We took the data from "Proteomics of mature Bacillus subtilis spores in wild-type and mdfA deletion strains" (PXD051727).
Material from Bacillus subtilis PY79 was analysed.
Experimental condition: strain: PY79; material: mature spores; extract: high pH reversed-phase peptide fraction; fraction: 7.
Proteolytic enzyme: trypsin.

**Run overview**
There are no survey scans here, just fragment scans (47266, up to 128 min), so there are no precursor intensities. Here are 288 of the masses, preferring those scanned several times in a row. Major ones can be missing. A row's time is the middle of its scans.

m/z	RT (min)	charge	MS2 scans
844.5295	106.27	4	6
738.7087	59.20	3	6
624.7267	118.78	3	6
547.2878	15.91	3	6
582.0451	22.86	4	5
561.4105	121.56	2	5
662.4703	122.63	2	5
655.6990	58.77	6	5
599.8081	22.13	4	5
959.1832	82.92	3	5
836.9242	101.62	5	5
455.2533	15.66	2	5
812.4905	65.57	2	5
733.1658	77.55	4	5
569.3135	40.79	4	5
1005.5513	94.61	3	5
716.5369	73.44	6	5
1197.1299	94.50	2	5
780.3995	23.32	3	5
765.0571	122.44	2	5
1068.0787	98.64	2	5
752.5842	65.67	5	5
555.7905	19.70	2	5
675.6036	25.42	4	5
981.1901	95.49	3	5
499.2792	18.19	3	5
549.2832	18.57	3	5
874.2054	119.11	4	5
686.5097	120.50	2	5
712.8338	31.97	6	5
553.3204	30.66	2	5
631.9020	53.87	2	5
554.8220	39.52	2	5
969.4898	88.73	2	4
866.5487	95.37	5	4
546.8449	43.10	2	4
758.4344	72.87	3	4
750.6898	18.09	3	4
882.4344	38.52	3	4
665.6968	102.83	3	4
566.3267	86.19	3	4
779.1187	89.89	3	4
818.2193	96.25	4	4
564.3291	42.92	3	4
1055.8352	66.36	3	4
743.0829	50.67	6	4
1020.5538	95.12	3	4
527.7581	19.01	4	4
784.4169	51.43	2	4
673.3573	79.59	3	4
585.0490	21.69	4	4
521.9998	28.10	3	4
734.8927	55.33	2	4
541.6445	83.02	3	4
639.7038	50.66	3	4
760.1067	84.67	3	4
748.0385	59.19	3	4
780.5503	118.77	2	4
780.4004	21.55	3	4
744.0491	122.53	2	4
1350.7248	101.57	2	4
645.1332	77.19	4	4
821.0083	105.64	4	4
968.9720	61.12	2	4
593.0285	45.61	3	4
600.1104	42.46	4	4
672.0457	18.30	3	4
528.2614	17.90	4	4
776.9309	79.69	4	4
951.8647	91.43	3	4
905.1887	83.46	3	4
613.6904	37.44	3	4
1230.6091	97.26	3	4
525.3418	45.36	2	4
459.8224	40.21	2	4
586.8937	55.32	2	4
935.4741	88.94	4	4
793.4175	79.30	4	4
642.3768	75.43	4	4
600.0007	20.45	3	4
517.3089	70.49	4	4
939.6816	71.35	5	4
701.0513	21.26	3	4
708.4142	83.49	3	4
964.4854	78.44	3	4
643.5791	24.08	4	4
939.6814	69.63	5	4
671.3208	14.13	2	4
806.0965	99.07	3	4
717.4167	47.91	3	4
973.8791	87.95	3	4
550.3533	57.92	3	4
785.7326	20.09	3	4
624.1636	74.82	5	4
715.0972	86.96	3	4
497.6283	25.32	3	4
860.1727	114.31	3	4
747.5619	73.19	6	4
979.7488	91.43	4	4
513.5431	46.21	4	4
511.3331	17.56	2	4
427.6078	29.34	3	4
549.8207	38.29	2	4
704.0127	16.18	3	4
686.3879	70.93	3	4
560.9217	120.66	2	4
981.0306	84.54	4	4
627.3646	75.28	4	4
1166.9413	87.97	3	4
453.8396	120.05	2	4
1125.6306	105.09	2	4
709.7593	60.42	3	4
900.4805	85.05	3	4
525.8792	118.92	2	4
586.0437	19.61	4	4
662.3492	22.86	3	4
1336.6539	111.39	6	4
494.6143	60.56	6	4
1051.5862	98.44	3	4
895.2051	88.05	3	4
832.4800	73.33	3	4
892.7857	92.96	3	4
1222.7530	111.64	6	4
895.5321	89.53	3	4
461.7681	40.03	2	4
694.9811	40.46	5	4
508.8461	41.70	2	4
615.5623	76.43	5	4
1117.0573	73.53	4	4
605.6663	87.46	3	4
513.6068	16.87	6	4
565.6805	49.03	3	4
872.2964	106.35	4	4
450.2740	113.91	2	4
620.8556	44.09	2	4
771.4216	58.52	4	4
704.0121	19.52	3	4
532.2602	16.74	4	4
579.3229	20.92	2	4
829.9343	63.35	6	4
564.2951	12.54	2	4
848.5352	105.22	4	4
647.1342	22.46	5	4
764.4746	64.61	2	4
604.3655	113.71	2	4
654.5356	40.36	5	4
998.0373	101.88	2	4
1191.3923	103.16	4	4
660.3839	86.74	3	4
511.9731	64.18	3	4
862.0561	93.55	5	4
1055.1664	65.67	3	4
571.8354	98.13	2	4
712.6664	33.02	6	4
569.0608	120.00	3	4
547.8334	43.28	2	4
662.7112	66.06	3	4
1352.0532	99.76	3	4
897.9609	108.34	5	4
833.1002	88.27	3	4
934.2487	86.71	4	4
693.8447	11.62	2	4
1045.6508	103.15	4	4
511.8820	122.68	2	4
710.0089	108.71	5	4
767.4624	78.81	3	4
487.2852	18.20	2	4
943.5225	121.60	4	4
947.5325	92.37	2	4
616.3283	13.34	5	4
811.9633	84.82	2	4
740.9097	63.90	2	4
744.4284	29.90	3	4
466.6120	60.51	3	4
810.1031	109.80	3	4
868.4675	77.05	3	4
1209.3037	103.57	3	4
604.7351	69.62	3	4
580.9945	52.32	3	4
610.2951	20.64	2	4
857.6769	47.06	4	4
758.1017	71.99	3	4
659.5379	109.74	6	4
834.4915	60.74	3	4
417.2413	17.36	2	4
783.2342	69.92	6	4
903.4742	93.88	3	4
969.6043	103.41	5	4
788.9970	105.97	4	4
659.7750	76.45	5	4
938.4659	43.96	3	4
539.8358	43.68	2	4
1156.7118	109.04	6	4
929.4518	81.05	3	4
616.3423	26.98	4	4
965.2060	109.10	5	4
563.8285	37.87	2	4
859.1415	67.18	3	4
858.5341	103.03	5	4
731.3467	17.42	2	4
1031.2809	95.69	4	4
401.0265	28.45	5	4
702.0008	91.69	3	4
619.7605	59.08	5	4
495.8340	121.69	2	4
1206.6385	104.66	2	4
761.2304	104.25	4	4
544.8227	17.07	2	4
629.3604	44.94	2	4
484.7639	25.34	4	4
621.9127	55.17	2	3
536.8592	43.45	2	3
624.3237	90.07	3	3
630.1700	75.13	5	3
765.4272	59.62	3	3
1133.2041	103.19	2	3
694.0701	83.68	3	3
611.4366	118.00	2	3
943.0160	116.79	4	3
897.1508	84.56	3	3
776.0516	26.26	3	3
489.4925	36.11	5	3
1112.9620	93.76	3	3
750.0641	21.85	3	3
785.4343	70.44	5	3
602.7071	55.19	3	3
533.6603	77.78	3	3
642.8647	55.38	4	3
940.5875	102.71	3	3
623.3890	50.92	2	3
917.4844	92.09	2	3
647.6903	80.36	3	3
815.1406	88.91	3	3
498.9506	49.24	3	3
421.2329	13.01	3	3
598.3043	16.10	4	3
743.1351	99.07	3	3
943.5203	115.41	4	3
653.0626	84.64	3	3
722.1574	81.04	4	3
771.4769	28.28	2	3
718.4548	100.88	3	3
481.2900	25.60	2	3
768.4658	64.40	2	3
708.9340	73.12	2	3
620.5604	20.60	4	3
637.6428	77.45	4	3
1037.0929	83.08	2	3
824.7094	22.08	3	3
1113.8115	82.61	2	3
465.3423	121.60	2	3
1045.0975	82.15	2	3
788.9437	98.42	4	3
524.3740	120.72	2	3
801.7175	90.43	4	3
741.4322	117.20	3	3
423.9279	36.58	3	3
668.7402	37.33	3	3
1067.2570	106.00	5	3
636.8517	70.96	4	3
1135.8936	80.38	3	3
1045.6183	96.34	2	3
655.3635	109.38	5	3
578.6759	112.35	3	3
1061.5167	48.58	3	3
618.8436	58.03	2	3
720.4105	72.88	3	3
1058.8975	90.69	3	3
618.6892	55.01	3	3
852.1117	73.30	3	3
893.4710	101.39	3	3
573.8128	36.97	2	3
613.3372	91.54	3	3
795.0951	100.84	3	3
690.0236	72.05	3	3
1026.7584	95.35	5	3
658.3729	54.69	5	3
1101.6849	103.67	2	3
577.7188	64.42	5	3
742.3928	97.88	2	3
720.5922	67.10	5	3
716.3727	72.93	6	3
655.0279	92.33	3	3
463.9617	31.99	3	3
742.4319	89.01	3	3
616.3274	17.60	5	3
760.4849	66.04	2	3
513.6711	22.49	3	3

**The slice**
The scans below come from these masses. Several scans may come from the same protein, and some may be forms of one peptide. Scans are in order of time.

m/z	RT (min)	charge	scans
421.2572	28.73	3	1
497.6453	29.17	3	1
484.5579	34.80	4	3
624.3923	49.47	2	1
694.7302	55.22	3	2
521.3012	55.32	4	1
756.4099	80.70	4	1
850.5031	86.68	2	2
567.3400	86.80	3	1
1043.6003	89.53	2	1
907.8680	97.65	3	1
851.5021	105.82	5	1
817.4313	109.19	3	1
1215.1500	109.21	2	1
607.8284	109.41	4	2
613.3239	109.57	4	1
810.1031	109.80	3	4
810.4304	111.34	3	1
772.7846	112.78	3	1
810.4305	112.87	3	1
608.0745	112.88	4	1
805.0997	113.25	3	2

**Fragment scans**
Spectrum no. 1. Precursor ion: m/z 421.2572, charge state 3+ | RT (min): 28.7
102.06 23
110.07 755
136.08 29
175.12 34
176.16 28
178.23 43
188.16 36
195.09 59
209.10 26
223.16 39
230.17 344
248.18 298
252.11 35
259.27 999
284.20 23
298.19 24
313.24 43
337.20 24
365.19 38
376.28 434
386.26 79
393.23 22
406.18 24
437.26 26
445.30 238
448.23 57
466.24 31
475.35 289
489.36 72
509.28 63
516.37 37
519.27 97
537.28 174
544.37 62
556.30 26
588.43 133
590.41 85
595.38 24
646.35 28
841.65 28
Peak assignments:
110.07: imm. H
195.09: b2
209.10: internal AH
230.17: cleaved tag
252.11: b3
337.20: a4
365.19: b4
376.28: y1
448.23: b5-H2O
466.24: b5
475.35: y2
509.28: a6
519.27: b6-H2O
537.28: b6
588.43: y3
Best hit: HGGLTAHIVK(+229.16), probability 99%
Protein: Probable inactive metalloprotease YmfF (ymfF, O31764)

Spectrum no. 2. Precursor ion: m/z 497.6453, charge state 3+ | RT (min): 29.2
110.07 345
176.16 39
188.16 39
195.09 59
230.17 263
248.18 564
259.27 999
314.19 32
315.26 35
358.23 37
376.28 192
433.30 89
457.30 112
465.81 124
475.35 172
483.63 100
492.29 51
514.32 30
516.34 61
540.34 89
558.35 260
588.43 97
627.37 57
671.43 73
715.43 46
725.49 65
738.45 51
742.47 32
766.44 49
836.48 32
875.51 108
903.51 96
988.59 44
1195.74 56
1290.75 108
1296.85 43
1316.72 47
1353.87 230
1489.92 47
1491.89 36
Relative to scan 1, this peptide measures about 229.16 Da heavier. Recurring here: that scan's y1, y2 and y3. Shifted by that mass: scan 1's b6 to 766.44.
Peak assignments:
110.07: imm. H
230.17: cleaved tag
376.28: y1
475.35: y2
588.43: y3
725.49: y4
738.45: a6
766.44: b6
875.51: a7
903.51: b7
Best hit: (+229.16)-HGGLTAHIVK(+229.16), probability 90%
Protein: Probable inactive metalloprotease YmfF (ymfF, O31764)

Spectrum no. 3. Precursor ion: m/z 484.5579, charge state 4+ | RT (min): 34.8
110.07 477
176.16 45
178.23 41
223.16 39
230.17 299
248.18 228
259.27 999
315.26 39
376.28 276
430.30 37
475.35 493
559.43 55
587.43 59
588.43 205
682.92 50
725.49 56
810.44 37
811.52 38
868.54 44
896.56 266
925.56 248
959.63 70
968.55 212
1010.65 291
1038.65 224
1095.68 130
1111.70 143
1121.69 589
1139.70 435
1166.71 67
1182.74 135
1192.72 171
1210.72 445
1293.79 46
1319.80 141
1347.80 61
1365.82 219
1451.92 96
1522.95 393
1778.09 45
Compared with scan 2, the neutral mass is about 444.29 Da heavier. Shared peaks include scan 2's y1, y2, y3 and y4. Shifted by that mass: scan 2's b7 to 1347.80 (b9 here).
Peak assignments:
110.07: imm. H
230.17: cleaved tag
376.28: y1
475.35: y2
588.43: y3
725.49: y4
811.52: b3
868.54: b4
925.56: b5
1010.65: y7
1038.65: b6
1111.70: a7
1121.69: b7-H2O
1139.70: b7
1192.72: b8-H2O
1319.80: a9
1347.80: b9
Best hit: (+229.16)-SK(+229.16)HGGLTAHIVK(+229.16), probability 99%
Protein: Probable inactive metalloprotease YmfF (ymfF, O31764)

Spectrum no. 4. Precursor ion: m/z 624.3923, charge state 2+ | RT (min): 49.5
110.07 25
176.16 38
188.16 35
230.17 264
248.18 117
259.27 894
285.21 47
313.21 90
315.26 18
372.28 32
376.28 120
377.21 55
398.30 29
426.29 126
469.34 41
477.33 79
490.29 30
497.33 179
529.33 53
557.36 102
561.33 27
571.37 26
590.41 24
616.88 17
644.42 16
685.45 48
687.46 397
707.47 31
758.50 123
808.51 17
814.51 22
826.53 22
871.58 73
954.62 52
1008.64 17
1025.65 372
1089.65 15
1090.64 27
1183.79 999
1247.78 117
Peak assignments:
230.17: cleaved tag
376.28: y1
377.21: b1
426.29: b2-CH4SO
477.33: y2
490.29: b2
497.33: b3-CH4SO
561.33: b3
590.41: y3
687.46: y4
707.47: b5-CH4SO
758.50: y5
808.51: b6-CH4SO
871.58: y6
1247.78: precursor
Best hit: (+229.16)-M(+15.99)LAPLTK(+229.16), probability 99%
Protein: Probable inactive metalloprotease YmfF (ymfF, O31764)

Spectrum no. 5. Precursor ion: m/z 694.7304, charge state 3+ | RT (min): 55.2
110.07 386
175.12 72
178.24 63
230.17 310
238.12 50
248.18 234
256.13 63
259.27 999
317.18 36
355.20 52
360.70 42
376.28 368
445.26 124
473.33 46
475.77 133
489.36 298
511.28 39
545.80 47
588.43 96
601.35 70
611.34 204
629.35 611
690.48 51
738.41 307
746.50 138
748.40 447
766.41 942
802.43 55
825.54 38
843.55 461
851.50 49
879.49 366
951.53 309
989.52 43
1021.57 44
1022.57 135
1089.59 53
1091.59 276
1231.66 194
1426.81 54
Peak assignments:
110.07: imm. H
230.17: cleaved tag
238.12: internal PGT-H2O
256.13: internal PGT
355.20: internal PGTV
376.28: y1
445.26: b2
475.77: b7²⁺
489.36: y2
511.28: b8²⁺
545.80: b9-H2O²⁺
588.43: y3
601.35: a4
611.34: b4-H2O
629.35: b4
738.41: a5
746.50: y5
748.40: b5-H2O
766.41: b5
825.54: y6-H2O
843.55: y6
851.50: a6
879.49: b6
1021.57: b8
Best hit: (+229.16)-TNPSHIAASMPGTVIK(+229.16), probability 99%
Protein: Pyruvate carboxylase (pyc, Q9KWU4)

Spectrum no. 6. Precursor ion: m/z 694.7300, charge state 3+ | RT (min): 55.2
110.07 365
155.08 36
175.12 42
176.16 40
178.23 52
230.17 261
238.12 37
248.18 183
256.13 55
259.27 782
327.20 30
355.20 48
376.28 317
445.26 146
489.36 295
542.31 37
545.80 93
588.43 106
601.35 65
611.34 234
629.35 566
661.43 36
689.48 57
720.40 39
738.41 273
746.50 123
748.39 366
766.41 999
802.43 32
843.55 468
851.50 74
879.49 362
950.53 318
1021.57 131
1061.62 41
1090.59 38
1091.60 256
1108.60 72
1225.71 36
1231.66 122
Same precursor as scan 5 and at about the same time. The peaks in common include that scan's b5, b6, b8, y1, y2, y3, y5 and y6.
Peak assignments:
110.07: imm. H
155.08: internal PG
230.17: cleaved tag
238.12: internal PGT-H2O
256.13: internal PGT
355.20: internal PGTV
376.28: y1
445.26: b2
489.36: y2
542.31: b3
545.80: b9-H2O²⁺
588.43: y3
601.35: a4
611.34: b4-H2O
629.35: b4
689.48: y4
738.41: a5
746.50: y5
748.39: b5-H2O
766.41: b5
843.55: y6
851.50: a6
879.49: b6
950.53: b7
1021.57: b8
1061.62: y8
1090.59: b9-H2O
1108.60: b9
Best hit: (+229.16)-TNPSHIAASMPGTVIK(+229.16), probability 99%
Protein: Pyruvate carboxylase (pyc, Q9KWU4)

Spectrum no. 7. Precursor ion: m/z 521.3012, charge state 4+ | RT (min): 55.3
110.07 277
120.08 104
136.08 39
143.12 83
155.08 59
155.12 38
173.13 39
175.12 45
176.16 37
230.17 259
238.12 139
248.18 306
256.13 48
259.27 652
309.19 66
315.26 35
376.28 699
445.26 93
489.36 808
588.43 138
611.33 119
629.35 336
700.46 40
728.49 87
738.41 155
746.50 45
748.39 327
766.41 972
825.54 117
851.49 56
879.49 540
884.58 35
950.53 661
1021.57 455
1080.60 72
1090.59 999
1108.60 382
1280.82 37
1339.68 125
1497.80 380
The same neutral mass as scan 5, in a different charge state and at about the same time. Shared peaks include that scan's b4, b5, b6, b8, y1, y2, y3 and y5.
Peak assignments:
110.07: imm. H
155.08: internal PG
230.17: cleaved tag
238.12: internal PGT-H2O
256.13: internal PGT
376.28: y1
445.26: b2
489.36: y2
588.43: y3
629.35: b4
728.49: y5-H2O
738.41: a5
746.50: y5
748.39: b5-H2O
766.41: b5
825.54: y6-H2O
851.49: a6
879.49: b6
950.53: b7
1021.57: b8
1080.60: a9
1090.59: b9-H2O
1108.60: b9
Best hit: (+229.16)-TNPSHIAASMPGTVIK(+229.16), probability 99%
Protein: Pyruvate carboxylase (pyc, Q9KWU4)

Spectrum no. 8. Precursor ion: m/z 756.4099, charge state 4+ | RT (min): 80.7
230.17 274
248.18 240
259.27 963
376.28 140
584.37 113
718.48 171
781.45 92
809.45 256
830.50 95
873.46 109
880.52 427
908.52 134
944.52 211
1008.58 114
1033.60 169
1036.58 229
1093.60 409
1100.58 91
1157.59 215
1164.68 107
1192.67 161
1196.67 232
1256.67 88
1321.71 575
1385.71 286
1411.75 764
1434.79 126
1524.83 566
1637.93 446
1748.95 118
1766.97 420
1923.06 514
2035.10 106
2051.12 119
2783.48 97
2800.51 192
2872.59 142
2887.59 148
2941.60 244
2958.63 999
Peak assignments:
230.17: cleaved tag
376.28: y1
584.37: a3
718.48: y4
809.45: b5-CH4SO
830.50: y5-NH3
908.52: b6-CH4SO
1033.60: y6
1036.58: b7-CH4SO
1093.60: b8-CH4SO
1100.58: b7
1157.59: b8
1192.67: b9-CH4SO
1196.67: y7
1256.67: b9
1321.71: b10-CH4SO
1385.71: b10
1411.75: y9
1434.79: b11-CH4SO
1524.83: y10
1637.93: y11
1748.95: y12-H2O
1766.97: y12
1923.06: y14
2051.12: y15
Best hit: (+229.16)-RPEM(+15.99)NVQGVELLSQYWESVRK(+229.16), probability 99%
Protein: Pyruvate carboxylase (pyc, Q9KWU4)

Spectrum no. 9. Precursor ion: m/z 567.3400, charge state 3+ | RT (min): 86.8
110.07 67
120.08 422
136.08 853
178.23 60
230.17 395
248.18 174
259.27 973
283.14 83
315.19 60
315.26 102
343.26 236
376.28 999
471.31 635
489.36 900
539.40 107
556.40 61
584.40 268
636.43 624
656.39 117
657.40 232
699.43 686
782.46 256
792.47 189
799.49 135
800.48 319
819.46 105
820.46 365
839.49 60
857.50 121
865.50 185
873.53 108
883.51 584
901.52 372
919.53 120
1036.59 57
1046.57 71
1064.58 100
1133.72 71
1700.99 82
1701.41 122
Peak assignments:
120.08: imm. F
136.08: imm. Y
230.17: cleaved tag
315.26: a1
343.26: b1
376.28: y1
471.31: b2
489.36: y2
556.40: a3
584.40: b3
636.43: y3
699.43: b4
782.46: b5-H2O
799.49: y4
800.48: b5
873.53: a6
883.51: b6-H2O
901.52: b6
1036.59: a7
1046.57: b7-H2O
1064.58: b7
Best hit: (+229.16)-IQLDTTYFLK(+229.16), probability 99%
Protein: Probable inactive metalloprotease YmfF (ymfF, O31764)

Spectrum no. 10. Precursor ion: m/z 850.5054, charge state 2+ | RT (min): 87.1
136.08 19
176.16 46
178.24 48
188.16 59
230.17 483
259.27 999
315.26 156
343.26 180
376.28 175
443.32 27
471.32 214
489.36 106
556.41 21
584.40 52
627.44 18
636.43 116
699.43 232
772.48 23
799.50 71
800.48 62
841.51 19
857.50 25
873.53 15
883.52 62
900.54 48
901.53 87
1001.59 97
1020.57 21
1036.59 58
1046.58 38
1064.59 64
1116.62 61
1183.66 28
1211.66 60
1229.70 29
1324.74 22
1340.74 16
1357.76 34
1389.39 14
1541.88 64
The same neutral mass as scan 9, in a different charge state and at about the same time. Shared peaks include that scan's b4, b5, b6, b7, y1, y2, y3 and y4.
Peak assignments:
136.08: imm. Y
230.17: cleaved tag
315.26: a1
343.26: b1
376.28: y1
443.32: a2
471.32: b2
489.36: y2
556.41: a3
584.40: b3
636.43: y3
699.43: b4
772.48: a5
799.50: y4
800.48: b5
841.51: precursor-H2O²⁺
873.53: a6
883.52: b6-H2O
900.54: y5
901.53: b6
1001.59: y6
1036.59: a7
1046.58: b7-H2O
1064.59: b7
1116.62: y7
1183.66: a8
1211.66: b8
1229.70: y8
1324.74: b9
1340.74: y9-NH3
1357.76: y9
Best hit: (+229.16)-IQLDTTYFLK(+229.16), probability 99%
Protein: Probable inactive metalloprotease YmfF (ymfF, O31764)

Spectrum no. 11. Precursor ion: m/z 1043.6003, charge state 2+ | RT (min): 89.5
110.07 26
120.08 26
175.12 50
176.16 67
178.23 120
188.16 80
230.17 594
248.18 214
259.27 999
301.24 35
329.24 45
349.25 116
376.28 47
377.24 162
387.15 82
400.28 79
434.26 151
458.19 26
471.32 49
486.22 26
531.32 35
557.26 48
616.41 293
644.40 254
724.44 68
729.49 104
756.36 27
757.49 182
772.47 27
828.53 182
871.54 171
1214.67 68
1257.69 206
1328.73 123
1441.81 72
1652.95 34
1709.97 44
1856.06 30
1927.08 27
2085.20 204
Peak assignments:
120.08: imm. F
175.12: y1
230.17: cleaved tag
349.25: a1
377.24: b1
387.15: internal PSSD
434.26: b2
486.22: internal PSSDV
531.32: b3
557.26: internal PSSDVA
616.41: a4
644.40: b4
729.49: a5
757.49: b5
772.47: y7
828.53: b6
871.54: y8
1214.67: b10
1257.69: y12
1328.73: y13
1441.81: y14
2085.20: precursor
Best hit: (+229.16)-FGPIIAPSSDVAAQIITR at M+1, probability 99%
Protein: Uncharacterized N-acetyltransferase YitH (yitH, O06743)

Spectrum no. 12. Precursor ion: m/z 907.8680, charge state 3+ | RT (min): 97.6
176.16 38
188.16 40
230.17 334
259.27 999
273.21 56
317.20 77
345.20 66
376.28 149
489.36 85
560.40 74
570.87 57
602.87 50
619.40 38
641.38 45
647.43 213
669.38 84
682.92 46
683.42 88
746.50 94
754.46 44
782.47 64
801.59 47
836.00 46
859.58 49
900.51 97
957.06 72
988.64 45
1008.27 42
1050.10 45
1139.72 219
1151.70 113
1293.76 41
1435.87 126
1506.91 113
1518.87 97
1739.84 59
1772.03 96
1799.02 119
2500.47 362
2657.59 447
Peak assignments:
230.17: cleaved tag
317.20: a1
345.20: b1
376.28: y1
489.36: y2
560.40: y3
602.87: y9-H2O²⁺
647.43: y4
669.38: b5-CH4SO
746.50: y5
782.47: b6-CH4SO
859.58: y6
988.64: y7
1139.72: b7-CH4SO
1151.70: y8
1293.76: y10
1435.87: b10-CH4SO
1506.91: b11-CH4SO
1518.87: y12
1799.02: b13-CH4SO
Best hit: (+229.16)-DM(+15.99)AGLLK(+229.16)PQAAYELVSALK(+229.16), probability 99%
Protein: Pyruvate carboxylase (pyc, Q9KWU4)

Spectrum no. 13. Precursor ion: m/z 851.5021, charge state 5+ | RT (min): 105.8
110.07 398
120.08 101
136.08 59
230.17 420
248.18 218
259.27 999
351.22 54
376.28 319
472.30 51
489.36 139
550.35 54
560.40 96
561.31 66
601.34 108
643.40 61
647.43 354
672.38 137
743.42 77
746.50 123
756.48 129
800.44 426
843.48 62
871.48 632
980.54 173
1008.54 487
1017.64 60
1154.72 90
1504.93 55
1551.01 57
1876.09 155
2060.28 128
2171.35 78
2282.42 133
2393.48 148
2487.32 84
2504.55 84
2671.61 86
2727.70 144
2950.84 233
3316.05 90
Relative to scan 12, the neutral mass is about 1531.89 Da heavier. The peaks in common include scan 12's y1, y2, y3, y4 and y5.
Peak assignments:
110.07: imm. H
136.08: imm. Y
230.17: cleaved tag
376.28: y1
472.30: b2
489.36: y2
560.40: y3
561.31: b9²⁺
601.34: b3
643.40: internal GIK(+229.16)D
647.43: y4
672.38: b4
743.42: b5
746.50: y5
800.44: b6
843.48: a7
871.48: b7
980.54: a8
1008.54: b8
2671.61: b20-CH4SO
Best hit: (+229.16)-ELEAAGAHILGIK(+229.16)DM(+15.99)AGLLK(+229.16)PQAAYELVSALK(+229.16), probability 90%
Protein: Pyruvate carboxylase (pyc, Q9KWU4)

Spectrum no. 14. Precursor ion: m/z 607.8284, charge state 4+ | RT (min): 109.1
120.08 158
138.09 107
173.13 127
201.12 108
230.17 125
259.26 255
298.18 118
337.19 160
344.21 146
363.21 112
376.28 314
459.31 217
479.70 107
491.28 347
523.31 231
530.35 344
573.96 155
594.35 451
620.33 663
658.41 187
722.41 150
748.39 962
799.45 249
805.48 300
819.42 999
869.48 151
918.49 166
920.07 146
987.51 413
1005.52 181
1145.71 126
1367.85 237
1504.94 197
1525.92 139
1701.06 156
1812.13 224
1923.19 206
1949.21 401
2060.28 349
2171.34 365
Peak assignments:
120.08: imm. F
173.13: internal SI-CO
201.12: internal SI
230.17: cleaved tag
344.21: b1
376.28: y1
459.31: y2-CH4SO
491.28: b2
523.31: y2
530.35: y3-CH4SO
594.35: y3
620.33: b3
658.41: y4-CH4SO
722.41: y4
748.39: b4
805.48: y5-CH4SO
819.42: b5
869.48: y5
918.49: b6
987.51: b7-H2O
1005.52: b7
Best hit: (+229.16)-NFEQAVSIIAEQFQAM(+15.99)K(+229.16), probability 99%
Protein: Probable inactive metalloprotease YmfF (ymfF, O31764)

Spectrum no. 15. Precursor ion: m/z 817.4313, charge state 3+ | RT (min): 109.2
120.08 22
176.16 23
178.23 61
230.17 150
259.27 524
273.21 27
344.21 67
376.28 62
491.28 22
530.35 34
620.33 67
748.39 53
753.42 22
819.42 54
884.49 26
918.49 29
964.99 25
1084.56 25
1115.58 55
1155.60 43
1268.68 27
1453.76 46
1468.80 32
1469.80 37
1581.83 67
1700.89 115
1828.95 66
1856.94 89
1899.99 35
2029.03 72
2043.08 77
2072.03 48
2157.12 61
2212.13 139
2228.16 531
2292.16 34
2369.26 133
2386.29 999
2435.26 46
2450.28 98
Peak assignments:
120.08: imm. F
230.17: cleaved tag
344.21: b1
376.28: y1
491.28: b2
530.35: y3-CH4SO
620.33: b3
748.39: b4
819.42: b5
918.49: b6
1084.56: y7-CH4SO
1155.60: y8-CH4SO
1268.68: y9-CH4SO
1453.76: b11
1468.80: y11-CH4SO
1469.80: y11-CH4SO isotope
1581.83: b12
1828.95: a14
1856.94: b14
2043.08: y16-CH4SO
2450.28: precursor
Best hit: (+229.16)-NFEQAVSIIAEQFQAM(+15.99)K(+229.16) plus a sodium ion in place of a proton (+21.982 Da), site not determined, probability 40%
Protein: Probable inactive metalloprotease YmfF (ymfF, O31764), if the peptide is right

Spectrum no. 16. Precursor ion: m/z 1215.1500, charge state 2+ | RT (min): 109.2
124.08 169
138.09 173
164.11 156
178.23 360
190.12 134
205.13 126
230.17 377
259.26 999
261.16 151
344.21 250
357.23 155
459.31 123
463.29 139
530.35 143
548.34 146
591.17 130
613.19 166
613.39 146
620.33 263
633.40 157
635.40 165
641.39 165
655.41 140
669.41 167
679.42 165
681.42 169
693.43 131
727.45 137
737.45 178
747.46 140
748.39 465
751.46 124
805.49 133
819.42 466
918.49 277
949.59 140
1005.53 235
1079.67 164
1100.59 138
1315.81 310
Peak assignments:
230.17: cleaved tag
344.21: b1
459.31: y2-CH4SO
463.29: a2
530.35: y3-CH4SO
620.33: b3
748.39: b4
819.42: b5
918.49: b6
1005.53: b7
1100.59: b8-H2O
Best hit: (+229.16)-NFEQAVSIIAEQFQAM(+15.99)K(+229.16) at M+1, probability 65%
Protein: Probable inactive metalloprotease YmfF (ymfF, O31764), if the peptide is right

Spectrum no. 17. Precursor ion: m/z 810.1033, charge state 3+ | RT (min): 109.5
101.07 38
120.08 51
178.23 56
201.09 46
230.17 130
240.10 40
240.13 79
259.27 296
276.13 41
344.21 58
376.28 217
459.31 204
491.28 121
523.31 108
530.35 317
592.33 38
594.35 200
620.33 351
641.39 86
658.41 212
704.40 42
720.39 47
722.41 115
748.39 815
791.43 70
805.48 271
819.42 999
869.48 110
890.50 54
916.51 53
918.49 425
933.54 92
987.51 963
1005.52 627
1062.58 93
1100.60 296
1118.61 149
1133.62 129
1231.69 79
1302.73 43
The same neutral mass as scan 14, in a different charge state and at about the same time. Recurring here: that scan's b5, b6, b7, y1, y2, y3, y4 and y5.
Peak assignments:
101.07: imm. Q
120.08: imm. F
201.09: internal AE
230.17: cleaved tag
276.13: internal QF
344.21: b1
376.28: y1
459.31: y2-CH4SO
491.28: b2
523.31: y2
530.35: y3-CH4SO
592.33: a3
594.35: y3
620.33: b3
658.41: y4-CH4SO
704.40: y4-H2O
720.39: a4
722.41: y4
748.39: b4
791.43: a5
805.48: y5-CH4SO
819.42: b5
869.48: y5
890.50: a6
918.49: b6
933.54: y6-CH4SO
987.51: b7-H2O
1005.52: b7
1062.58: y7-CH4SO
1100.60: b8-H2O
1118.61: b8
1133.62: y8-CH4SO
1231.69: b9
1302.73: b10
Best hit: (+229.16)-NFEQAVSIIAEQFQAM(+15.99)K(+229.16), probability 99%
Protein: Probable inactive metalloprotease YmfF (ymfF, O31764)

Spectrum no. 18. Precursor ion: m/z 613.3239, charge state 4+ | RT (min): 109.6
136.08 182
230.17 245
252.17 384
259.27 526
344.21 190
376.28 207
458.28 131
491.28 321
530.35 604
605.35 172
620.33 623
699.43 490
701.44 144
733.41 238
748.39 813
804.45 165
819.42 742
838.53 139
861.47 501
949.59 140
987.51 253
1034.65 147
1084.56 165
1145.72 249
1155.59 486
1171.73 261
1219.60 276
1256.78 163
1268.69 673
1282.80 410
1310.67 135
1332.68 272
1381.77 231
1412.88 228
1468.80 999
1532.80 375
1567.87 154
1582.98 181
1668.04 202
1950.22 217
Compared with scan 17, this peptide measures about 21.98 Da heavier. The peaks in common include scan 17's b1, b2, b3, b4, b5 and y1.
Peak assignments:
230.17: cleaved tag
344.21: b1
376.28: y1
491.28: b2
530.35: y3-CH4SO
620.33: b3
748.39: b4
819.42: b5
987.51: b7-H2O
1084.56: y7-CH4SO
1219.60: y8
1268.69: y9-CH4SO
1332.68: y9
1381.77: y10-CH4SO
1468.80: y11-CH4SO
1532.80: y11
1567.87: y12-CH4SO
Best hit: (+229.16)-NFEQAVSIIAEQFQAM(+15.99)K(+229.16) plus a sodium ion in place of a proton (+21.982 Da), site not determined, probability 90%
Protein: Probable inactive metalloprotease YmfF (ymfF, O31764)

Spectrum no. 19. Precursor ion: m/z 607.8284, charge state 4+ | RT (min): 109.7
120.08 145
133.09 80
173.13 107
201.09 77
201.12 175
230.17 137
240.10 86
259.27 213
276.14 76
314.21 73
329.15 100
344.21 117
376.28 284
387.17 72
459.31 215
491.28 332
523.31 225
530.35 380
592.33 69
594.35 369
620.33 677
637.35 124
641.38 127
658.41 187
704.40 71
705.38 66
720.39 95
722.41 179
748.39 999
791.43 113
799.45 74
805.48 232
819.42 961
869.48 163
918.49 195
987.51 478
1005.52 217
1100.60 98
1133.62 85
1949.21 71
The same precursor as scan 14. Recurring here: scan 14's b5, b6, b7, y1, y2, y3, y4 and y5.
Peak assignments:
120.08: imm. F
173.13: internal SI-CO
201.09: internal AE
201.12: internal SI
230.17: cleaved tag
276.14: internal QF
314.21: internal SII
329.15: internal EQA
344.21: b1
376.28: y1
459.31: y2-CH4SO
491.28: b2
523.31: y2
530.35: y3-CH4SO
592.33: a3
594.35: y3
620.33: b3
658.41: y4-CH4SO
704.40: y4-H2O
705.38: y4-NH3
720.39: a4
722.41: y4
748.39: b4
791.43: a5
805.48: y5-CH4SO
819.42: b5
869.48: y5
918.49: b6
987.51: b7-H2O
1005.52: b7
1100.60: b8-H2O
1133.62: y8-CH4SO
Best hit: (+229.16)-NFEQAVSIIAEQFQAM(+15.99)K(+229.16), probability 99%
Protein: Probable inactive metalloprotease YmfF (ymfF, O31764)

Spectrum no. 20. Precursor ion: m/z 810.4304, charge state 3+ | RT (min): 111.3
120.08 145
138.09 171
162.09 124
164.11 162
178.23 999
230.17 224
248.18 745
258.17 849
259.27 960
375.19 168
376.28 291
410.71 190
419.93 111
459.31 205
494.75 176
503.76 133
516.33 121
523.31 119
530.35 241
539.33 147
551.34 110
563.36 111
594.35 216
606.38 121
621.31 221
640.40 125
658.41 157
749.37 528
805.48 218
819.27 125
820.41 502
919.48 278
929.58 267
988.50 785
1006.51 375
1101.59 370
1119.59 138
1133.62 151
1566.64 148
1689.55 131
Relative to scan 17, the neutral mass is about 0.98 Da heavier. Shared peaks include scan 17's y1, y2 and y3. Moved by the same mass: scan 17's b3 to 621.31, b4 to 749.37, b5 to 820.41, b6 to 919.48, b7 to 1006.51.
Peak assignments:
120.08: imm. F
230.17: cleaved tag
376.28: y1
459.31: y2-CH4SO
523.31: y2
530.35: y3-CH4SO
594.35: y3
621.31: b3
658.41: y4-CH4SO
749.37: b4
805.48: y5-CH4SO
820.41: b5
919.48: b6
988.50: b7-H2O
1006.51: b7
1101.59: b8-H2O
1119.59: b8
1133.62: y8-CH4SO
Best hit: (+229.16)-N(+0.98)FEQAVSIIAEQFQAM(+15.99)K(+229.16), probability 98%
Protein: Probable inactive metalloprotease YmfF (ymfF, O31764)

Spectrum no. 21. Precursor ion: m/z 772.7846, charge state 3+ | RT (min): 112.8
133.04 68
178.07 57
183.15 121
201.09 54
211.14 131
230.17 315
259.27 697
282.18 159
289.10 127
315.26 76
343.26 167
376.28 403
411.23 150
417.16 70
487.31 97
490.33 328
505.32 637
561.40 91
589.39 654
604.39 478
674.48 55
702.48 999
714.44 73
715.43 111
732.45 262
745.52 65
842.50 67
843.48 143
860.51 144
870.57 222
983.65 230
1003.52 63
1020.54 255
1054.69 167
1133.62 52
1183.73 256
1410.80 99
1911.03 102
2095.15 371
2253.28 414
Peak assignments:
133.04: imm. C(cam)
183.15: internal PL-CO
201.09: internal AE
211.14: internal PL
230.17: cleaved tag
282.18: internal LAP
289.10: internal C(+57.02)Q
315.26: a1
343.26: b1
376.28: y1
411.23: internal PLAE
417.16: internal C(+57.02)QQ
487.31: y2-H2O
490.33: b2
505.32: y2
561.40: a3
589.39: b3
604.39: y3
674.48: a4
702.48: b4
714.44: y4-H2O
715.43: y4-NH3
732.45: y4
842.50: y5-H2O
843.48: y5-NH3
860.51: y5
870.57: b6
983.65: b7
1003.52: y6-NH3
1020.54: y6
1054.69: b8
1133.62: y7
1183.73: b9
Best hit: (+229.16)-LFVLAPLAEIC(+57.02)QQVEK(+229.16), probability 99%
Protein: 2-amino-4-hydroxy-6-hydroxymethyldihydropteridine pyrophosphokinase (folK, P29252)

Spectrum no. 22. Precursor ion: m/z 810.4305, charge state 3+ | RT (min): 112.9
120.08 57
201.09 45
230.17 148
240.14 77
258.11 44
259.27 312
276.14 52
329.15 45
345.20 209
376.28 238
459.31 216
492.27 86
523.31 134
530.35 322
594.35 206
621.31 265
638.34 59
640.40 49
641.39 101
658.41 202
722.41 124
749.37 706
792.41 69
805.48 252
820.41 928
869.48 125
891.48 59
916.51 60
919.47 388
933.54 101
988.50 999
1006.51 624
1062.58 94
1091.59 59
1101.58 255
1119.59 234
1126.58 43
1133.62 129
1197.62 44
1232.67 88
The same precursor as scan 20, but 2 min later. Recurring here: scan 20's b4, b5, b6, b7, b8, y1, y2 and y3.
Peak assignments:
120.08: imm. F
201.09: internal AE
230.17: cleaved tag
258.11: internal EQ
276.14: internal QF
329.15: internal EQA
345.20: b1
376.28: y1
459.31: y2-CH4SO
492.27: b2
523.31: y2
530.35: y3-CH4SO
594.35: y3
621.31: b3
658.41: y4-CH4SO
722.41: y4
749.37: b4
792.41: a5
805.48: y5-CH4SO
820.41: b5
869.48: y5
891.48: a6
919.47: b6
933.54: y6-CH4SO
988.50: b7-H2O
1006.51: b7
1062.58: y7-CH4SO
1091.59: a8
1101.58: b8-H2O
1119.59: b8
1126.58: y7
1133.62: y8-CH4SO
1197.62: y8
1232.67: b9
Best hit: (+229.16)-N(+0.98)FEQAVSIIAEQFQAM(+15.99)K(+229.16), probability 99%
Protein: Probable inactive metalloprotease YmfF (ymfF, O31764)

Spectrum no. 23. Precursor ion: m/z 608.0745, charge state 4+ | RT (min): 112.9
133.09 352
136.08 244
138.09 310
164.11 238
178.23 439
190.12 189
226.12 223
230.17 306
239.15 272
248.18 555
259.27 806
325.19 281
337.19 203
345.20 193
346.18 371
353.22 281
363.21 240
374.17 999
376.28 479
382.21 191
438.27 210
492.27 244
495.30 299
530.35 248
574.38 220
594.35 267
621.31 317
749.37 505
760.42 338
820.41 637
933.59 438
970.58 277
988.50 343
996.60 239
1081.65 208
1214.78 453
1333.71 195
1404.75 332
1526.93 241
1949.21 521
The same neutral mass as scan 20, at another charge, but 2 min later. The peaks in common include scan 20's b3, b4, b5, y1 and y3.
Peak assignments:
230.17: cleaved tag
345.20: b1
376.28: y1
492.27: b2
530.35: y3-CH4SO
594.35: y3
621.31: b3
749.37: b4
820.41: b5
988.50: b7-H2O
Best hit: (+229.16)-N(+0.98)FEQAVSIIAEQFQAM(+15.99)K(+229.16), probability 90%
Protein: Probable inactive metalloprotease YmfF (ymfF, O31764)

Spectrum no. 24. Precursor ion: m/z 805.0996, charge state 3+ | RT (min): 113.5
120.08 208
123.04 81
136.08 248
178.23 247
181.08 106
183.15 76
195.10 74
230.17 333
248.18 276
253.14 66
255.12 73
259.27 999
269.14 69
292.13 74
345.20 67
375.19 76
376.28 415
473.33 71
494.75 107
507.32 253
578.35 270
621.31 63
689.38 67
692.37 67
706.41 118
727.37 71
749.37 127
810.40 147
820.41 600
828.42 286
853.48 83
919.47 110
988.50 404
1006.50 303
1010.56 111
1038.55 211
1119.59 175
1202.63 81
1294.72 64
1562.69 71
Relative to scan 23, the neutral mass is about 15.99 Da lighter. Recurring here: that scan's b1, b3, b4, b5 and y1. Shifted by that mass: that scan's y3 to 578.35.
Peak assignments:
120.08: imm. F
230.17: cleaved tag
345.20: b1
376.28: y1
507.32: y2
578.35: y3
621.31: b3
689.38: y4-NH3
706.41: y4
749.37: b4
820.41: b5
853.48: y5
919.47: b6
988.50: b7-H2O
1006.50: b7
1119.59: b8
1294.72: y9
Best hit: (+229.16)-N(+0.98)FEQAVSIIAEQFQAMK(+229.16), probability 99%
Protein: Probable inactive metalloprotease YmfF (ymfF, O31764)

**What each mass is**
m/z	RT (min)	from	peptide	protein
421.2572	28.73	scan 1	HGGLTAHIVK(+229.16)	ymfF
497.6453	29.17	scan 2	(+229.16)-HGGLTAHIVK(+229.16)	ymfF
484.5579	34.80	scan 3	(+229.16)-SK(+229.16)HGGLTAHIVK(+229.16)	ymfF
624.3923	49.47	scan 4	(+229.16)-M(+15.99)LAPLTK(+229.16)	ymfF
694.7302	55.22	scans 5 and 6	(+229.16)-TNPSHIAASMPGTVIK(+229.16)	pyc
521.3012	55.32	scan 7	(+229.16)-TNPSHIAASMPGTVIK(+229.16)	pyc
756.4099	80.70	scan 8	(+229.16)-RPEM(+15.99)NVQGVELLSQYWESVRK(+229.16)	pyc
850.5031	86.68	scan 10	(+229.16)-IQLDTTYFLK(+229.16)	ymfF
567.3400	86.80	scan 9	(+229.16)-IQLDTTYFLK(+229.16)	ymfF
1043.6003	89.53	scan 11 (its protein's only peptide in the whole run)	(+229.16)-FGPIIAPSSDVAAQIITR at M+1	yitH (rests on one peptide)
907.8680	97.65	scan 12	(+229.16)-DM(+15.99)AGLLK(+229.16)PQAAYELVSALK(+229.16)	pyc
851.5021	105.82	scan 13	(+229.16)-ELEAAGAHILGIK(+229.16)DM(+15.99)AGLLK(+229.16)PQAAYELVSALK(+229.16)	pyc
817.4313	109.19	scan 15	(+229.16)-NFEQAVSIIAEQFQAM(+15.99)K(+229.16) plus a sodium ion in place of a proton (+21.982 Da), site not determined (only a guess)	ymfF, if the peptide is right
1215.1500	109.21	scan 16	(+229.16)-NFEQAVSIIAEQFQAM(+15.99)K(+229.16) at M+1 (uncertain)	ymfF, if the peptide is right
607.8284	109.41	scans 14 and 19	(+229.16)-NFEQAVSIIAEQFQAM(+15.99)K(+229.16)	ymfF
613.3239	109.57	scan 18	(+229.16)-NFEQAVSIIAEQFQAM(+15.99)K(+229.16), carrying a sodium ion in place of a proton (+21.982 Da) at an undetermined site	ymfF
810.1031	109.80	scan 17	(+229.16)-NFEQAVSIIAEQFQAM(+15.99)K(+229.16)	ymfF
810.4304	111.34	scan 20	(+229.16)-N(+0.98)FEQAVSIIAEQFQAM(+15.99)K(+229.16)	ymfF
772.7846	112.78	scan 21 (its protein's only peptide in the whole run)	(+229.16)-LFVLAPLAEIC(+57.02)QQVEK(+229.16)	folK (rests on one peptide)
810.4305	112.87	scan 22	(+229.16)-N(+0.98)FEQAVSIIAEQFQAM(+15.99)K(+229.16)	ymfF
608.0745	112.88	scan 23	(+229.16)-N(+0.98)FEQAVSIIAEQFQAM(+15.99)K(+229.16)	ymfF
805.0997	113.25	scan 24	(+229.16)-N(+0.98)FEQAVSIIAEQFQAMK(+229.16)	ymfF

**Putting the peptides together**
- Scans 1, 2, 3, 4, 9, 10, 14, 17, 18, 19, 20, 22, 23 and 24: 5 peptides of Probable inactive metalloprotease YmfF (ymfF, O31764). These scans cover residues 9-20, 33-39, 327-343 and 411-420 of its 426 residues. Scans 15 and 16 may belong here too.
- Scans 5, 6, 7, 8, 12 and 13: 4 peptides of Pyruvate carboxylase (pyc, Q9KWU4). These scans cover residues 700-731, 793-813 and 1075-1090 of its 1148 residues.